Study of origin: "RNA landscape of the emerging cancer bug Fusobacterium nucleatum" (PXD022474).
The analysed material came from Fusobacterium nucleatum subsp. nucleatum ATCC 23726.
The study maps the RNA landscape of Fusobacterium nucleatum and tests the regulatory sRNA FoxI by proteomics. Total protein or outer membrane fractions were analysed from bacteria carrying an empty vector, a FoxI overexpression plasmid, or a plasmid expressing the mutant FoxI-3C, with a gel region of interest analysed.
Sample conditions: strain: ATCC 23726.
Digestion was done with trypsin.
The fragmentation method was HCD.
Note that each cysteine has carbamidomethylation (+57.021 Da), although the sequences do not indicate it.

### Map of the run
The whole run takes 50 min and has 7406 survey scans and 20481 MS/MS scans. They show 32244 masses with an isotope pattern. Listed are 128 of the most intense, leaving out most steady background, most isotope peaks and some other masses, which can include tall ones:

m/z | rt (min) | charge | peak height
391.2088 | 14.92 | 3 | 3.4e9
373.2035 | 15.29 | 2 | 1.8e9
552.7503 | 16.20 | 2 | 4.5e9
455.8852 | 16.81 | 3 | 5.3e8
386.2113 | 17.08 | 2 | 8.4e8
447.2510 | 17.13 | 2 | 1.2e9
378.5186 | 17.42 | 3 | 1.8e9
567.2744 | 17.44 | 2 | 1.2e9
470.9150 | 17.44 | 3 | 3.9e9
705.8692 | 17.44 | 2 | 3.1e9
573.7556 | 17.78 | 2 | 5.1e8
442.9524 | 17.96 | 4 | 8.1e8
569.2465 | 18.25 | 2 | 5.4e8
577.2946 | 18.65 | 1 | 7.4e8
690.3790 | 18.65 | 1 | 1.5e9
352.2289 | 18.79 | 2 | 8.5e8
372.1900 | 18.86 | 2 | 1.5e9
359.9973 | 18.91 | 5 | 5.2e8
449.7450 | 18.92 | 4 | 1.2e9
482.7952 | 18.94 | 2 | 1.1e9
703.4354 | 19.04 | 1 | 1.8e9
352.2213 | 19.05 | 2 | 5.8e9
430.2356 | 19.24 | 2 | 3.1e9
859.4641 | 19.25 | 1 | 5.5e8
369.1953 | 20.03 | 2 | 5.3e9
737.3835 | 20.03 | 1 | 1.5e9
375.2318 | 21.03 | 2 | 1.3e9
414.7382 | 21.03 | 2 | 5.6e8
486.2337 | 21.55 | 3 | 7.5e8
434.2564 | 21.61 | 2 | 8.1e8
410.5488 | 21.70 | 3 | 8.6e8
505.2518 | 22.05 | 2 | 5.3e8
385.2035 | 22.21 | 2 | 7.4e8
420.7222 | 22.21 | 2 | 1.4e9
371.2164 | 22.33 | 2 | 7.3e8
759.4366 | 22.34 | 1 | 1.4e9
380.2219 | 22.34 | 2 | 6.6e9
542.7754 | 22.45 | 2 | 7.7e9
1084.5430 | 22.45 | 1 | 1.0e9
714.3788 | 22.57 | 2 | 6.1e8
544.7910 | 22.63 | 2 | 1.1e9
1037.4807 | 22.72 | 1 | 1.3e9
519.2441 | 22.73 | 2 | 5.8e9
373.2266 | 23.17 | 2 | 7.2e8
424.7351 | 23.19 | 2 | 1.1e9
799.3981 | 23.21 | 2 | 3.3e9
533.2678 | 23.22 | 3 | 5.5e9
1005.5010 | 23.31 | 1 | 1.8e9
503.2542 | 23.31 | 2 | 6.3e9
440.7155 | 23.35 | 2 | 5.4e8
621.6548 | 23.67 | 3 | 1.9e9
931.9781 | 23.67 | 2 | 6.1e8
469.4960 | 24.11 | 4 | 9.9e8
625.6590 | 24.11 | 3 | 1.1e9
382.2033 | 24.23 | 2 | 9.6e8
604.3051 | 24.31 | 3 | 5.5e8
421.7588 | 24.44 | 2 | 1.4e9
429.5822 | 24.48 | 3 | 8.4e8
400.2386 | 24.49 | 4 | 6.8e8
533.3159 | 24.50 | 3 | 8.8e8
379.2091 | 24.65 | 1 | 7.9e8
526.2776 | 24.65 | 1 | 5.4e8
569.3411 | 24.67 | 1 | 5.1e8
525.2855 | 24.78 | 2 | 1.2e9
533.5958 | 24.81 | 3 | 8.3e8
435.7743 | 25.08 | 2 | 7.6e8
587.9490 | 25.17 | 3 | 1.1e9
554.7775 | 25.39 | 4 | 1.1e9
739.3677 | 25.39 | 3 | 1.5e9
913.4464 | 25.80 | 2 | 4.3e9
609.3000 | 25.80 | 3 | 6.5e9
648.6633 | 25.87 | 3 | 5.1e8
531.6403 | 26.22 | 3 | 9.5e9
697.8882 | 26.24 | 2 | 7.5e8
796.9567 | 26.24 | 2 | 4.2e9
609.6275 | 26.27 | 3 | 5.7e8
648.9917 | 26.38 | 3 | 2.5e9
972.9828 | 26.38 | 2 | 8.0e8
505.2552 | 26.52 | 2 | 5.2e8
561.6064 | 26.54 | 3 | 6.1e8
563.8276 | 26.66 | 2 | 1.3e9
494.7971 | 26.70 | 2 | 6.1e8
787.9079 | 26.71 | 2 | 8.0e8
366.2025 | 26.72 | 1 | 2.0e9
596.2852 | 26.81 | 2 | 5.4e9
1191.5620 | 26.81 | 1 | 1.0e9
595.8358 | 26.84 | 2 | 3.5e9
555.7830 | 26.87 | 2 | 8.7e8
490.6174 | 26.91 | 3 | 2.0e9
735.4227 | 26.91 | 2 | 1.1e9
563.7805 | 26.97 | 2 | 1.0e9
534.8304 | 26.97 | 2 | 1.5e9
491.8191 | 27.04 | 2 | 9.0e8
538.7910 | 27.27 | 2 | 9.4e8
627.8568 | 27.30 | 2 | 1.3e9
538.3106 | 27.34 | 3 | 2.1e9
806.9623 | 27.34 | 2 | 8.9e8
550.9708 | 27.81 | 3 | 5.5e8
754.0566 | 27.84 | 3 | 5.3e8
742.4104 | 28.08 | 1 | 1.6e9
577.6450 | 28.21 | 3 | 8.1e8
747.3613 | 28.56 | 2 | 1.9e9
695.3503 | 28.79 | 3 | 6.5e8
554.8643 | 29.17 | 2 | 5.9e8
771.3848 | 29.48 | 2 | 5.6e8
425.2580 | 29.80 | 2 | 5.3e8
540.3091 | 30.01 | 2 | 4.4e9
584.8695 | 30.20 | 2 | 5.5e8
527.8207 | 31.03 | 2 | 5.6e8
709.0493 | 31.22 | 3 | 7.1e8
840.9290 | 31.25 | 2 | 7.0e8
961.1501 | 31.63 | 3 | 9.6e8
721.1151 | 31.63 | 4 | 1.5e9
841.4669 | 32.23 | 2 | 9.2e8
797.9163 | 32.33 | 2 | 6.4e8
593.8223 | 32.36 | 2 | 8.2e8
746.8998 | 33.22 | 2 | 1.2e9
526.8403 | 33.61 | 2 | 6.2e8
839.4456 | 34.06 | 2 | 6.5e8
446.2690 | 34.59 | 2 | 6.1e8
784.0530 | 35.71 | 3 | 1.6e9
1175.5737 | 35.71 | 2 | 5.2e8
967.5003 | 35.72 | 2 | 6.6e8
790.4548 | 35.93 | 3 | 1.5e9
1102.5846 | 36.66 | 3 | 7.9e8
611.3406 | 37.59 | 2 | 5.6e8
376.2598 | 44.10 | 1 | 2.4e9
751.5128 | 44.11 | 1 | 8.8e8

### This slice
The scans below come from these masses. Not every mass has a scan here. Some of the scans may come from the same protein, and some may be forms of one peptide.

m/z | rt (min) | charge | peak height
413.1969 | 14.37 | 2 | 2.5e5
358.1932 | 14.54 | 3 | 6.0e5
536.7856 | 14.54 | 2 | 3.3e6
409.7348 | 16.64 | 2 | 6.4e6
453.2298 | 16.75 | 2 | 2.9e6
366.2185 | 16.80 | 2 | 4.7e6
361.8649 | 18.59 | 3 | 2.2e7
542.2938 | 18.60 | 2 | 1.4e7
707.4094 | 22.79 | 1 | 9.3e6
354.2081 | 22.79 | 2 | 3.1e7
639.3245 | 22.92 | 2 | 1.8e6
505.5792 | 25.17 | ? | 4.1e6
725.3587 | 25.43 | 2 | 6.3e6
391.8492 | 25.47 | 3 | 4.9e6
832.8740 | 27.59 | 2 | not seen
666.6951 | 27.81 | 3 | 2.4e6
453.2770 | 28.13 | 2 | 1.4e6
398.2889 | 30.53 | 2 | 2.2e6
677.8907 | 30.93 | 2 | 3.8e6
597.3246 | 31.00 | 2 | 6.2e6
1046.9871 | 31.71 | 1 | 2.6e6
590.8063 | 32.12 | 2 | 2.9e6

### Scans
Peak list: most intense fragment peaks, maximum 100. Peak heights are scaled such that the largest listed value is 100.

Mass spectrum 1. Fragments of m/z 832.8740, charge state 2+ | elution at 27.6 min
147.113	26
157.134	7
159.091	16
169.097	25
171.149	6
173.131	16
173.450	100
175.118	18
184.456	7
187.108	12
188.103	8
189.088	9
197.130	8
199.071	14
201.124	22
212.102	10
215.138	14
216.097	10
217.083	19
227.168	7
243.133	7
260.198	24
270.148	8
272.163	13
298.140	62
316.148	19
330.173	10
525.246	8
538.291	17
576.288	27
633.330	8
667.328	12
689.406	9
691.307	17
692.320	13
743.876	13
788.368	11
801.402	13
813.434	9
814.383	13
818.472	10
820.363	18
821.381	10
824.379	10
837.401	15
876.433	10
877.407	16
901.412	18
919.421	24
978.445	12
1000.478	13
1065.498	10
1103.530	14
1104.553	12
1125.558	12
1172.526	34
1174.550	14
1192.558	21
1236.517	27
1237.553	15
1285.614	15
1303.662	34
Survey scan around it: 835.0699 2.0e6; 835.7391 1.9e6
Ions assigned: y1 (147.113), y2 (260.198), y4 (538.291), y5 (667.328), y7 (901.412), y10 (1236.517), b2 (187.108), b3 (316.148), y7-CH4SO (837.401), b2-H2O (169.097), b3-H2O (298.140)
Rank 1: VSELGDYSM(+15.99)EYDLK
P(correct): 90%

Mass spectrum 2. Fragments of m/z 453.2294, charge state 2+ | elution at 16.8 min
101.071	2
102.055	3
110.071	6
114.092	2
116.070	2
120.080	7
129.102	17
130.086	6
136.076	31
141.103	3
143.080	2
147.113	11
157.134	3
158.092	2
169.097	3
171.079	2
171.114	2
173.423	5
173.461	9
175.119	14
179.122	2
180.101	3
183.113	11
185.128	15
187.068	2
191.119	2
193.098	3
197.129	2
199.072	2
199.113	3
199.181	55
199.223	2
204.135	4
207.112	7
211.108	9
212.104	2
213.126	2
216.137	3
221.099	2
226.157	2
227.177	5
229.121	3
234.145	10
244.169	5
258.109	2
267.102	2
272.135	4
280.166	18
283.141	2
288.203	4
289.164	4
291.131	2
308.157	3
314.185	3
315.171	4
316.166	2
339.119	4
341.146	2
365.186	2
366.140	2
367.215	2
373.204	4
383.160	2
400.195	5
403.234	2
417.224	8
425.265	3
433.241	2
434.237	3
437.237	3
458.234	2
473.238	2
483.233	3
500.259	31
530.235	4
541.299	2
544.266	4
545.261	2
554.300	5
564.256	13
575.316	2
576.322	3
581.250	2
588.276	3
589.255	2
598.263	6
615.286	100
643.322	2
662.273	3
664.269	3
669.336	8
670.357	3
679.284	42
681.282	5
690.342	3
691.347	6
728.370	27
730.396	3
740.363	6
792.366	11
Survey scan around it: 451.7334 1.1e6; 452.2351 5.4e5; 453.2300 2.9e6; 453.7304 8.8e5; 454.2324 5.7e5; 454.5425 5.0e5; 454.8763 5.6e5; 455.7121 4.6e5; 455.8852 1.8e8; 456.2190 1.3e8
Ions assigned: y1 (175.119), y2 (289.164), y3 (417.224), y4 (564.256), y5 (679.284), y6 (792.366), b2 (227.177), y1-NH3 (158.092), y2-NH3 (272.135), y3-NH3 (400.195), y4-CH4SO (500.259), y5-CH4SO (615.286), y6-CH4SO (728.370), a2 (199.181), imm. Q (101.071)
Rank 1: IIDM(+15.99)QNR
P(correct): 99%

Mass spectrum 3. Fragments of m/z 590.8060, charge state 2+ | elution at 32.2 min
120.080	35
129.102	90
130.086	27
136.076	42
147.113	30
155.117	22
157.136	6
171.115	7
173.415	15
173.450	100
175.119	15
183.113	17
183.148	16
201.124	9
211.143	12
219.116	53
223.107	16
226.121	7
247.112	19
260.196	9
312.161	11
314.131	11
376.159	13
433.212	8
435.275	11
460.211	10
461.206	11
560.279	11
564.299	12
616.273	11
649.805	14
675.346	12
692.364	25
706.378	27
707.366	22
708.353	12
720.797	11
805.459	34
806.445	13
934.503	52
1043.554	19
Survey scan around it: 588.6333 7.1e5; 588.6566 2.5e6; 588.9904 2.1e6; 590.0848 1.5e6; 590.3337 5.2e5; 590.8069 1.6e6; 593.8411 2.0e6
Ions assigned: y1 (175.119), y3 (435.275), y5 (692.364), y6 (805.459), y7 (934.503), b2 (247.112), b3 (376.159), y5-NH3 (675.346), b2-CH4SO (183.113), a2 (219.116), imm. F (120.080)
Rank 1: M(+15.99)VELQEFLR
P(correct): 99%

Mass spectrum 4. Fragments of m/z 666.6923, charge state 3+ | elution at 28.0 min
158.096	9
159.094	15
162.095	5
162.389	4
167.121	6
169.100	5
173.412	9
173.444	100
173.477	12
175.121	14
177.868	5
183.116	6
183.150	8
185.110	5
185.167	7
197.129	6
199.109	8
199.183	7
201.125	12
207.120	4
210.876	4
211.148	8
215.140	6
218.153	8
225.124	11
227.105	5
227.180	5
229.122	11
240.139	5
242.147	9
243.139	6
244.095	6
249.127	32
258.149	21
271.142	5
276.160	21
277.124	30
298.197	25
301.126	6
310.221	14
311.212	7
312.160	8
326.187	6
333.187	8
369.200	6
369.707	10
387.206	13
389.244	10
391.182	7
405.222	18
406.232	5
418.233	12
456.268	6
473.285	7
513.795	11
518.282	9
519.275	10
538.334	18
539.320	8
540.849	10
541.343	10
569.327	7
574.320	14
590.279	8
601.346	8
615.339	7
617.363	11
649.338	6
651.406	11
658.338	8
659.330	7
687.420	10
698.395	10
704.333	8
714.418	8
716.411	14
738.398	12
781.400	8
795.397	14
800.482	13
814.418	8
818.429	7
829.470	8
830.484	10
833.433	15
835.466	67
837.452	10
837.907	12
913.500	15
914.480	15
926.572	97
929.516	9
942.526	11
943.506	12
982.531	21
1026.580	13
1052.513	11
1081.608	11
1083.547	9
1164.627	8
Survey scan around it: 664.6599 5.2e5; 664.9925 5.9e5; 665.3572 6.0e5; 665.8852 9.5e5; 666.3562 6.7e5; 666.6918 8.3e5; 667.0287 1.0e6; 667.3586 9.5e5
Ions assigned: y1 (175.121), y4 (473.285), y5 (601.346), y6 (738.398), y6++ (369.707), y7 (835.466), y7++ (418.233), y8 (982.531), y9 (1081.608), y11++ (658.338), y1-NH3 (158.096), y4-NH3 (456.268), y7-NH3 (818.429), y11-H2O++ (649.338)
Rank 1: LKVNDLSM(+15.99)VFPHQANLR
P(correct): 90%

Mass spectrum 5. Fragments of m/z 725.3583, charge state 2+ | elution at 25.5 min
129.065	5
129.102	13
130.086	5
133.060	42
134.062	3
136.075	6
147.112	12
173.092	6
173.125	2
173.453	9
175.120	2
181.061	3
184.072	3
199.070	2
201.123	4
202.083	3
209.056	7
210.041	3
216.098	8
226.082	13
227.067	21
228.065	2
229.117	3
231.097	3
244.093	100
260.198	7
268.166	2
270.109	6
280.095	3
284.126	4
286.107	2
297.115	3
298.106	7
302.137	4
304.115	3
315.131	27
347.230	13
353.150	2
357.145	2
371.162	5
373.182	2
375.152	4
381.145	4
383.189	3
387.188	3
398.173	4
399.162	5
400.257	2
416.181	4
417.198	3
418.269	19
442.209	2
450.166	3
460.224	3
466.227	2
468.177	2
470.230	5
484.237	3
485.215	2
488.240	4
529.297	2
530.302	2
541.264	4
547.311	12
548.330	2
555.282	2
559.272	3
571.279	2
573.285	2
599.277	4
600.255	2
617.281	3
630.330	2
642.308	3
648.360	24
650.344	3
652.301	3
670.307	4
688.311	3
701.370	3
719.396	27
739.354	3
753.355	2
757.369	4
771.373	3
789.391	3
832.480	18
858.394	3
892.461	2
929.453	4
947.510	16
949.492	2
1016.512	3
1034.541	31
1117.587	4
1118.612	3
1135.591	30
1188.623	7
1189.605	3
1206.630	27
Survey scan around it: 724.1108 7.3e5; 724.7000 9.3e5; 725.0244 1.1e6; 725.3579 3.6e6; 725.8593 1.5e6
Ions assigned: y1 (147.112), y2 (260.198), y3 (347.230), y4 (418.269), y5 (547.311), y6 (648.360), y7 (719.396), y8 (832.480), y9 (947.510), y10 (1034.541), y11 (1135.591), y12 (1206.630), b2 (244.093), b3 (315.131), b4 (416.181), y1-H2O (129.102), y1-NH3 (130.086), y4-H2O (400.257), y5-H2O (529.297), y11-H2O (1117.587), y12-H2O (1188.623), y12-NH3 (1189.605), b2-H2O (226.082), b2-NH3 (227.067), b3-NH3 (298.106), b4-H2O (398.173), a2 (216.098), internal AT (173.092), internal SL (201.123), internal DL (229.117), internal TE (231.097), internal ATE-H2O (284.126), internal TSD-H2O (286.107), internal ATE (302.137), internal TSD (304.115), internal ATSD (375.152), internal SDLA (387.188), internal TSDL (417.198)
Rank 1: DQATSDLATEASLK
P(correct): 99%

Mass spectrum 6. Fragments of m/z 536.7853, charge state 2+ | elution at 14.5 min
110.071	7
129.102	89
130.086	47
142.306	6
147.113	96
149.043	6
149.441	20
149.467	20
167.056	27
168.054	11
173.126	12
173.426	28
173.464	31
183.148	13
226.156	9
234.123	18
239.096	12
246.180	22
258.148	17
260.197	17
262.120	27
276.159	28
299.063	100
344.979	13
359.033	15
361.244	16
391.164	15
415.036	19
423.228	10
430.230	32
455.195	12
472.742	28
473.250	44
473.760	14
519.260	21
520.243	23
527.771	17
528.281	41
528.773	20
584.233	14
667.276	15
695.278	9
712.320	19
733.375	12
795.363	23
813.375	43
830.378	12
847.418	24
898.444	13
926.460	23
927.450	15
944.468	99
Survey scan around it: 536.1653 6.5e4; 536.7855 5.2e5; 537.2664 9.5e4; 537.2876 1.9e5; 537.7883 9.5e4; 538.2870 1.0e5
Ions assigned: y1 (147.113), y2 (260.197), y3 (361.244), y6 (733.375), y7 (847.418), y8 (944.468), y8++ (472.742), b2 (226.156), b6 (712.320), b7 (813.375), b8 (926.460), y1-H2O (129.102), y1-NH3 (130.086), y8-NH3 (927.450), b7-H2O (795.363), internal PNNEE (584.233)
Rank 1: KPNNEETIK
P(correct): 99%

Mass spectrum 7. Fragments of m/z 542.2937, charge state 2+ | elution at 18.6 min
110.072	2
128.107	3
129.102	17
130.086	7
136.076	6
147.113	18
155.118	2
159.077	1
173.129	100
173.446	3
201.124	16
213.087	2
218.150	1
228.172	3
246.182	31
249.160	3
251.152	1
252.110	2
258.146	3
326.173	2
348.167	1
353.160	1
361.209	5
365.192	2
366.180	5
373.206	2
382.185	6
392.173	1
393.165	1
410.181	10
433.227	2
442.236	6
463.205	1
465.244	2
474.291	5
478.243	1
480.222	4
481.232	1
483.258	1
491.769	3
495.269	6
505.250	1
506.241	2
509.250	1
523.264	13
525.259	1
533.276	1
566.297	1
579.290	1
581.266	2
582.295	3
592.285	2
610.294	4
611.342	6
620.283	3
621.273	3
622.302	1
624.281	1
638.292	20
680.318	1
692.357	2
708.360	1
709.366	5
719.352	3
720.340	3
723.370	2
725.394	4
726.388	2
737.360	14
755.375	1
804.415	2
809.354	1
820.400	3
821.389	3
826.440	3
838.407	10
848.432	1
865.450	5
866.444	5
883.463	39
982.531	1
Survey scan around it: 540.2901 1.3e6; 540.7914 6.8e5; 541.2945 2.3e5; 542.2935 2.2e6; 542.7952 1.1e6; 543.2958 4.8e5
Ions assigned: y1 (147.113), y2 (246.182), y3 (361.209), y4 (474.291), y5 (611.342), y6 (725.394), y7 (826.440), y8 (883.463), y8++ (442.236), y9 (982.531), y9++ (491.769), b2 (201.124), b3 (258.146), b6 (610.294), b7 (723.370), b8 (838.407), y1-H2O (129.102), y1-NH3 (130.086), y2-H2O (228.172), y6-NH3 (708.360), y8-H2O (865.450), y8-NH3 (866.444), y8-H2O++ (433.227), y9-NH3++ (483.258), b6-H2O (592.285), b8-H2O (820.400), b8-NH3 (821.389), a2 (173.129), a6 (582.295), internal GT (159.077), internal HI (251.152), internal NH (252.110), internal TNH (353.160), internal NHI (365.192), internal HID (366.180), internal GTNH (410.181), internal HIDV (465.244), internal NHID (480.222), imm. H (110.072)
Rank 1: TVGTNHIDVK
P(correct): 99%

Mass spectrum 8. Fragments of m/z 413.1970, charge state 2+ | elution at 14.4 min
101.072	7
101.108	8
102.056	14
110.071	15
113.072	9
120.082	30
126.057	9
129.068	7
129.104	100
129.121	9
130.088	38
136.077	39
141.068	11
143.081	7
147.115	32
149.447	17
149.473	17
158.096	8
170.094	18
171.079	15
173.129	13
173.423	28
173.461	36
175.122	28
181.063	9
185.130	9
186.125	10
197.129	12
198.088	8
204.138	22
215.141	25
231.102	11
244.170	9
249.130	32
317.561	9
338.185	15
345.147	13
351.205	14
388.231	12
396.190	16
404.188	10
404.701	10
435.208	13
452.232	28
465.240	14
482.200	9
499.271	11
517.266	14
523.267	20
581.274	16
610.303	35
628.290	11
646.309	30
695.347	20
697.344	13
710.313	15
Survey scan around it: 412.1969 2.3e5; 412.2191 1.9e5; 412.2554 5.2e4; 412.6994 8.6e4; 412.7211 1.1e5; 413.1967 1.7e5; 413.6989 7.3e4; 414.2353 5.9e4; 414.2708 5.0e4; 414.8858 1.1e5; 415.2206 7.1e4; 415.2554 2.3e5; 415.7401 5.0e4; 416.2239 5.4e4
Ions assigned: y1 (175.122), y2 (338.185), y3 (452.232), y4 (523.267), y5 (610.303), y6 (697.344), y1-NH3 (158.096), y3-NH3 (435.208), b2-H2O (198.088), a1 (101.072), imm. Y (136.077)
Rank 1: QSSANYR
P(correct): 99%

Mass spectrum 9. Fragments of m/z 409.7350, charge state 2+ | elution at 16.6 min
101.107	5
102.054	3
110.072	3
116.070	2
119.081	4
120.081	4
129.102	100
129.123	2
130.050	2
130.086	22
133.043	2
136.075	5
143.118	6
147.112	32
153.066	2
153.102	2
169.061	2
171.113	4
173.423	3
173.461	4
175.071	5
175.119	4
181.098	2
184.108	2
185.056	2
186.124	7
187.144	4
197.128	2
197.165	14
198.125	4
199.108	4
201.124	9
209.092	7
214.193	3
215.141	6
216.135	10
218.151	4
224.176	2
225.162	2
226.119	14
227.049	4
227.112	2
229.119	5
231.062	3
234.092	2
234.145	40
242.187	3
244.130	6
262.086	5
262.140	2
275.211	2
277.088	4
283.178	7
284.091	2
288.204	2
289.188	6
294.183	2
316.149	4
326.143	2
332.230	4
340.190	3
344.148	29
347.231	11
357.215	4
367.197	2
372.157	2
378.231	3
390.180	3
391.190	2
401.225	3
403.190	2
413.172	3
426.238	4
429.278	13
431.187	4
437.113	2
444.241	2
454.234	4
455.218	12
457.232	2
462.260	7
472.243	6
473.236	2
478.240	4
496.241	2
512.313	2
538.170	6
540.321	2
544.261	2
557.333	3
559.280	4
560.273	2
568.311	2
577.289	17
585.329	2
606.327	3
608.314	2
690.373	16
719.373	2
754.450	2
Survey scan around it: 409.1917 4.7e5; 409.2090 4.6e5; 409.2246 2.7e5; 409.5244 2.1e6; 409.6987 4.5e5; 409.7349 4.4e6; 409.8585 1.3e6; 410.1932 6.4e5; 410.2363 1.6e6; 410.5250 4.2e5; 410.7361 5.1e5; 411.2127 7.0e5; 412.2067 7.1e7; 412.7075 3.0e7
Ions assigned: y1 (147.112), y2 (234.145), y3 (347.231), y4 (462.260), y5 (577.289), y6 (690.373), b2 (242.187), b3 (357.215), b4 (472.243), b5 (585.329), y1-H2O (129.102), y1-NH3 (130.086), y2-H2O (216.135), y4-H2O (444.241), y5-H2O (559.280), b2-H2O (224.176), b2-NH3 (225.162), b3-NH3 (340.190), b4-H2O (454.234), b4-NH3 (455.218), b5-NH3 (568.311), a1 (101.107), a2 (214.193), a5 (557.333), precursor-NH3++ (401.225), internal IDD (344.148), internal IDDI (457.232)
Rank 1: KIDDISK
P(correct): 99%

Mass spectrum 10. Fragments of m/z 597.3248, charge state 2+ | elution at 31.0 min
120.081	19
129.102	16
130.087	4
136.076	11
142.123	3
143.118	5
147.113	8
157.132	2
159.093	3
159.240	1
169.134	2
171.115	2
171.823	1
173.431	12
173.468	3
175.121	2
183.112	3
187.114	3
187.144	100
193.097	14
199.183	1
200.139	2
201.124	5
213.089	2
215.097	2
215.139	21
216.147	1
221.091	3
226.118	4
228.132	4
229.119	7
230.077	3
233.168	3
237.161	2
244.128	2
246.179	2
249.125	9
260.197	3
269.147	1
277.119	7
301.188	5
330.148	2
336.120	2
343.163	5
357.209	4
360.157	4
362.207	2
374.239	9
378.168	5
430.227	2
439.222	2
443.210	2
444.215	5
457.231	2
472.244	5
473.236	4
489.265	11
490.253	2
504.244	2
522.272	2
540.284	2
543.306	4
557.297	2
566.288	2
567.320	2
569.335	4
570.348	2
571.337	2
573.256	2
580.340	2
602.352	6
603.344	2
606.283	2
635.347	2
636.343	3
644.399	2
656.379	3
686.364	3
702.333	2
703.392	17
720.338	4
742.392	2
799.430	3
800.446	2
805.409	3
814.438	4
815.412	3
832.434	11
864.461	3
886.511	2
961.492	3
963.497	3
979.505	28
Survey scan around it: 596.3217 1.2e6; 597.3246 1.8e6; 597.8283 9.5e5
Ions assigned: y1 (147.113), y2 (260.197), y3 (374.239), y4 (489.265), y5 (602.352), y6 (703.392), y7 (832.434), y8 (979.505), y8++ (490.253), b2 (215.139), b3 (362.207), y1-H2O (129.102), y1-NH3 (130.087), y3-NH3 (357.209), y4-NH3 (472.244), y6-NH3 (686.364), y7-H2O (814.438), y7-NH3 (815.412), y8-H2O (961.492), b4-H2O (473.236), a2 (187.144), internal NI-CO (200.139), internal ID-CO (201.124), internal NI (228.132), internal ID (229.119), internal DN (230.077), internal FE-CO (249.125), internal FE (277.119), internal IDN (343.163), internal FET-H2O (360.157), internal FET (378.168), imm. F (120.081)
Rank 1: TIFETIDNIK
P(correct): 99%

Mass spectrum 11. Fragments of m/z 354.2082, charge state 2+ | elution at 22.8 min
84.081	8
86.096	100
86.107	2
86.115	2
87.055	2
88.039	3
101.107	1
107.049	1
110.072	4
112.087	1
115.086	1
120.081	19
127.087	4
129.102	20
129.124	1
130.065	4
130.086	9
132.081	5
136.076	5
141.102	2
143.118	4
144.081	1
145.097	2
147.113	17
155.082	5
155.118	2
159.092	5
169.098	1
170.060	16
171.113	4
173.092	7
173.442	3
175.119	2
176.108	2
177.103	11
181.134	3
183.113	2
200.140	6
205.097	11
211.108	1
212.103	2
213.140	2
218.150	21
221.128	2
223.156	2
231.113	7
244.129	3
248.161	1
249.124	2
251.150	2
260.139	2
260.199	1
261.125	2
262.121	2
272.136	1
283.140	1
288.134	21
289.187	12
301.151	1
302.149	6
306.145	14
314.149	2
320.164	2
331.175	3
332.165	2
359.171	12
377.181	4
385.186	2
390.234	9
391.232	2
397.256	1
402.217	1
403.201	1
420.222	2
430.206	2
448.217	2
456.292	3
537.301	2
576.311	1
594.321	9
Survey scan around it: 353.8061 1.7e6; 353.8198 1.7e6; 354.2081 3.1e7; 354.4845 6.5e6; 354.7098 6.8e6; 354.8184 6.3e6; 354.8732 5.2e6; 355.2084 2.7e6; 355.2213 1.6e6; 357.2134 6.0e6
Ions assigned: y1 (147.113), y2 (218.150), y3 (289.187), y4 (390.234), y5 (537.301), y6 (594.321), b2 (171.113), y1-H2O (129.102), y1-NH3 (130.086), y2-H2O (200.140), y6-H2O (576.311), a2 (143.118), internal TA-CO (145.097), internal TA-H2O (155.082), internal TA (173.092), internal GF-CO (177.103), internal GF (205.097), internal FT-CO (221.128), internal FT-H2O (231.113), internal TAA (244.129), internal FT (249.124), internal GFT-H2O (288.134), internal GFT (306.145), internal GFTA (377.181), imm. K-NH3 (84.081), imm. L/I (86.096), imm. K (101.107), imm. F (120.081)
Rank 1: IGFTAAK
P(correct): 99%

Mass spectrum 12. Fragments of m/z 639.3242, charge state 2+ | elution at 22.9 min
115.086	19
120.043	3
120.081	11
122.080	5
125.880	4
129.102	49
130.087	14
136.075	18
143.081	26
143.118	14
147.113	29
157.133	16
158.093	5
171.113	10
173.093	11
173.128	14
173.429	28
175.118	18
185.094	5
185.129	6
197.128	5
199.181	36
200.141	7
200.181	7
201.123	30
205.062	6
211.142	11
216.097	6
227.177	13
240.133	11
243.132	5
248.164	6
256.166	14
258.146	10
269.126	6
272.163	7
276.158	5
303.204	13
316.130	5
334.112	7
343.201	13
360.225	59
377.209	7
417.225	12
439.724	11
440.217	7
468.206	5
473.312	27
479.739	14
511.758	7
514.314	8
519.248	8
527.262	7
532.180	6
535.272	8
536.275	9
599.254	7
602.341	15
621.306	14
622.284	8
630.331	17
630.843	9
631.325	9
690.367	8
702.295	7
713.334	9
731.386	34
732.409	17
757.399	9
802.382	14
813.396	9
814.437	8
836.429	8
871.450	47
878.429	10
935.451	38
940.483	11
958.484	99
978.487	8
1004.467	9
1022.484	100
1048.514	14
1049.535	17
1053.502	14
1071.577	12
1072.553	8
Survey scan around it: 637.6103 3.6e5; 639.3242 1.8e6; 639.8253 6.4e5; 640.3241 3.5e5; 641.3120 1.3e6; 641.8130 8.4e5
Ions assigned: y1 (147.113), y3 (303.204), y4 (360.225), y5 (473.312), y6 (602.341), y7 (731.386), y8 (878.429), y8++ (439.724), y9 (935.451), y10 (1022.484), b2 (143.081), b3 (256.166), b4 (343.201), y1-H2O (129.102), y1-NH3 (130.087), y8-CH4SO (814.437), y9-CH4SO (871.450), y10-CH4SO (958.484), y10-H2O (1004.467), y11-CH4SO (1071.577), a2 (115.086), precursor-H2O++ (630.331), internal ISG-H2O (240.133), internal ISG (258.146), internal AIS (272.163)
Rank 1: AAISGM(+15.99)EEIGGVK
P(correct): 99%

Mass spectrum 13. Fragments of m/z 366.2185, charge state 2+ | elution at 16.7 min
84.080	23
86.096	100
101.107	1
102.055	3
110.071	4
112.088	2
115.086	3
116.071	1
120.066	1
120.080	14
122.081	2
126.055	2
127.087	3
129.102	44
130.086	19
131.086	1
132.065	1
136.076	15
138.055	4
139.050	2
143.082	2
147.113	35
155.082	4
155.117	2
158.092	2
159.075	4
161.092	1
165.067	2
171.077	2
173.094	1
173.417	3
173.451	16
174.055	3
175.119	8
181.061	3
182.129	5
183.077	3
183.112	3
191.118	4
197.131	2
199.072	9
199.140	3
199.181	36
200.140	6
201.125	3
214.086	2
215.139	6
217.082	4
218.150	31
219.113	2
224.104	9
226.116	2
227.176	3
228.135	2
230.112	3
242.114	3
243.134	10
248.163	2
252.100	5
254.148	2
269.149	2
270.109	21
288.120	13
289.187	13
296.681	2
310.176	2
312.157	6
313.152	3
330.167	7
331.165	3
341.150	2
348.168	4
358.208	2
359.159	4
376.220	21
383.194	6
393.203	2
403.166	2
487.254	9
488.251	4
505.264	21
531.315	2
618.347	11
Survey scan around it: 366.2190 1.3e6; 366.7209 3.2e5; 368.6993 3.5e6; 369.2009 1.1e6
Ions assigned: y1 (147.113), y2 (218.150), y3 (289.187), y4 (376.220), y5 (505.264), y6 (618.347), b2 (227.176), y1-H2O (129.102), y1-NH3 (130.086), y2-H2O (200.140), y2-NH3 (201.125), y4-H2O (358.208), y5-H2O (487.254), a2 (199.181), internal AA-CO (115.086), internal AA (143.082), internal SA (159.075), internal ES-H2O (199.072), internal IE-CO (215.139), internal ES (217.082), internal SAA (230.112), internal IE (243.134), internal ESA-H2O (270.109), internal ESA (288.120), internal IES-H2O (312.157), internal IES (330.167), internal ESAA (359.159), imm. K-NH3 (84.080), imm. L/I (86.096), imm. K (101.107), imm. E (102.055)
Rank 1: IIESAAK
P(correct): 95%

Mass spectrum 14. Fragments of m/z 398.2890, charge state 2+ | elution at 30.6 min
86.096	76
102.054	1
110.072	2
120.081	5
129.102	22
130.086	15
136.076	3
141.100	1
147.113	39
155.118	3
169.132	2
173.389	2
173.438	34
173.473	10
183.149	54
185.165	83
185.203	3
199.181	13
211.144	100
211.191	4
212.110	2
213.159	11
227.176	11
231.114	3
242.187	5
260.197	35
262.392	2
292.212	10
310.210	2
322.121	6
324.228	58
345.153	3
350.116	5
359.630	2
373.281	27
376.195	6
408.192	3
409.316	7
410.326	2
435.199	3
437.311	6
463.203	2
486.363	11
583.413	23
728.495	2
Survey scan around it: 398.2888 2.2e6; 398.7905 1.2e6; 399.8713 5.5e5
Ions assigned: y1 (147.113), y2 (260.197), y3 (373.281), y4 (486.363), y5 (583.413), y5++ (292.212), b2 (213.159), b3 (310.210), y1-H2O (129.102), y1-NH3 (130.086), y2-H2O (242.187), a2 (185.165), internal PI-CO (183.149), internal II-CO (199.181), internal PI (211.144), internal II (227.176), internal PII (324.228), internal PIIL (437.311), imm. L/I (86.096)
Rank 1: IVPIILK
P(correct): 95%

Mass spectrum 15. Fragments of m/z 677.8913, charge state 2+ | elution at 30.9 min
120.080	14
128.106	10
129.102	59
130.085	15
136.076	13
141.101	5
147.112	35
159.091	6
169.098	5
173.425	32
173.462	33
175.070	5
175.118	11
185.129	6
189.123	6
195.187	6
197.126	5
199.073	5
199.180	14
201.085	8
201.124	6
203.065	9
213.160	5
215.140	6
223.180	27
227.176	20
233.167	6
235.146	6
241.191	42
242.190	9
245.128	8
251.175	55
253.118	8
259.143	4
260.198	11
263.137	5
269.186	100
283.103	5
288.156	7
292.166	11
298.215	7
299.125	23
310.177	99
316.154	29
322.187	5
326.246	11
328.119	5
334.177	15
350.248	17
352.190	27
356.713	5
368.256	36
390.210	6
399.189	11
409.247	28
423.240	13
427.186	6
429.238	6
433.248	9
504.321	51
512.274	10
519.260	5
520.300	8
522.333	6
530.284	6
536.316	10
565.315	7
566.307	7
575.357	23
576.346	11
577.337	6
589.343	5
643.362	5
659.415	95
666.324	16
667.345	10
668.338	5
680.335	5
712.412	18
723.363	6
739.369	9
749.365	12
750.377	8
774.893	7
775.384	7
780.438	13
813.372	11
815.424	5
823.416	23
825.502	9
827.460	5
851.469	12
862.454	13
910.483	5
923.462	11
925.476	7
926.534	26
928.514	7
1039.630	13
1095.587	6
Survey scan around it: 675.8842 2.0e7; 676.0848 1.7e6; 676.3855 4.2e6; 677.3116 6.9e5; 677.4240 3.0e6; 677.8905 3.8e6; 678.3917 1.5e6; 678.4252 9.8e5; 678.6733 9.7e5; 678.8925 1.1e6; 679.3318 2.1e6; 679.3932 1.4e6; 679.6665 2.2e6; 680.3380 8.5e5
Ions assigned: y1 (147.112), y2 (260.198), y4 (504.321), y5 (575.357), y6 (712.412), y6++ (356.713), y7 (825.502), y8 (926.534), y9 (1039.630), b2 (203.065), b3 (316.154), b4 (429.238), b5 (530.284), b6 (643.362), b7 (780.438), b8 (851.469), b10 (1095.587), y1-H2O (129.102), y1-NH3 (130.085), b5-H2O (512.274), a2 (175.070), a3 (288.156), internal LHA (322.187), internal TLHA (423.240), imm. F (120.080)
Rank 1: SDIITLHAPFIK
P(correct): 99%

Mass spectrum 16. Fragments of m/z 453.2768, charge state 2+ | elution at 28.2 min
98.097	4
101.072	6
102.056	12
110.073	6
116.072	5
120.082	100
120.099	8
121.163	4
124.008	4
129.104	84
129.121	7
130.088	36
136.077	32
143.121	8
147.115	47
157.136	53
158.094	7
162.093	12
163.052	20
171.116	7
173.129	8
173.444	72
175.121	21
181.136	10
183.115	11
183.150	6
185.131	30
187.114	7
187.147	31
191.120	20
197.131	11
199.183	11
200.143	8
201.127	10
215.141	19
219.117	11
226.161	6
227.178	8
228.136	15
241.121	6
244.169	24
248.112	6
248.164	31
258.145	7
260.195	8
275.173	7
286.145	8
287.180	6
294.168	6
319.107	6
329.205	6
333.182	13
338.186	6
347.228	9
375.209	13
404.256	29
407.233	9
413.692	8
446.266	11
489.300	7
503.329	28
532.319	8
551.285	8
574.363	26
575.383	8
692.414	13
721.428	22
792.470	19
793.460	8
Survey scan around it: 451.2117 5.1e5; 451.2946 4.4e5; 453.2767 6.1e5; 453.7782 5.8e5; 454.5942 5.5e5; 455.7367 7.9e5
Ions assigned: y1 (147.115), y2 (248.164), y4 (404.256), y5 (503.329), y6 (574.363), y7 (721.428), y8 (792.470), b2 (185.131), y1-H2O (129.104), y1-NH3 (130.088), a2 (157.136), internal AVG (228.136), internal FAVG (375.209), imm. F (120.082)
Rank 1: LAFAVGVTK
P(correct): 99%

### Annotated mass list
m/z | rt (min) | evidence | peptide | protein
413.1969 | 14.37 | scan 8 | QSSANYR | cas5
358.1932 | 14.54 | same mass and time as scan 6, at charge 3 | KPNNEETIK | fabH
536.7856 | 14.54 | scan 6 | KPNNEETIK | fabH
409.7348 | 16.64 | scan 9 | KIDDISK | Diguanylate phosphodiesterase (D5RF50)
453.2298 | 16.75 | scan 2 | IIDM(+15.99)QNR | a variant or close relative of fabH
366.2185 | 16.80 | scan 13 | IIESAAK | fabH
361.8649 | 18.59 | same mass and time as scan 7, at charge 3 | TVGTNHIDVK | pdxB
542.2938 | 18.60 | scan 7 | TVGTNHIDVK | pdxB
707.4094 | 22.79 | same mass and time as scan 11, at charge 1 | IGFTAAK | pdxB
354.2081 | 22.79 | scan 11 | IGFTAAK | pdxB
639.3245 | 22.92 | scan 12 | AAISGM(+15.99)EEIGGVK | alaS
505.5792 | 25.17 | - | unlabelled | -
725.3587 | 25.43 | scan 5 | DQATSDLATEASLK | fabH
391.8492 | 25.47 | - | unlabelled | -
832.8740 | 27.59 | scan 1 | VSELGDYSM(+15.99)EYDLK | tnaA
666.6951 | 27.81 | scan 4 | LKVNDLSM(+15.99)VFPHQANLR | fabH
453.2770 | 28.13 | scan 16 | LAFAVGVTK | alaS
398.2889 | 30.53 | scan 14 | IVPIILK | Diguanylate phosphodiesterase (D5RF50)
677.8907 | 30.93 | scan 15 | SDIITLHAPFIK | pdxB
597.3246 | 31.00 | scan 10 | TIFETIDNIK | Diguanylate phosphodiesterase (D5RF50)
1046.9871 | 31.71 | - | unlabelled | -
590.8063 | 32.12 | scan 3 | M(+15.99)VELQEFLR | cas5

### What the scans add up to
- Scans 2, 4, 5, 6 and 13: 5 peptides of Beta-ketoacyl-[acyl-carrier-protein] synthase III (fabH, Q8RGX7) or of its close relatives.
- Scans 3 and 8: 2 peptides of CRISPR-associated protein Cas5 (cas5, D5RD28). These scans cover residues 10-16 and 265-273 of its 366 residues.
- Scans 7, 11 and 15: 3 peptides of 4-phosphoerythronate dehydrogenase (pdxB, D5RE86). These scans cover residues 79-88, 159-165 and 201-212 of its 338 residues.
- Scans 9, 10 and 14: 3 peptides of Diguanylate phosphodiesterase (HMPREF0397_1836, D5RF50). These scans cover residues 75-84, 192-198 and 258-264 of its 360 residues.
- Scans 12 and 16: 2 peptides of Alanine--tRNA ligase (alaS, Q8RFJ8). These scans cover residues 752-764 and 803-811 of its 867 residues.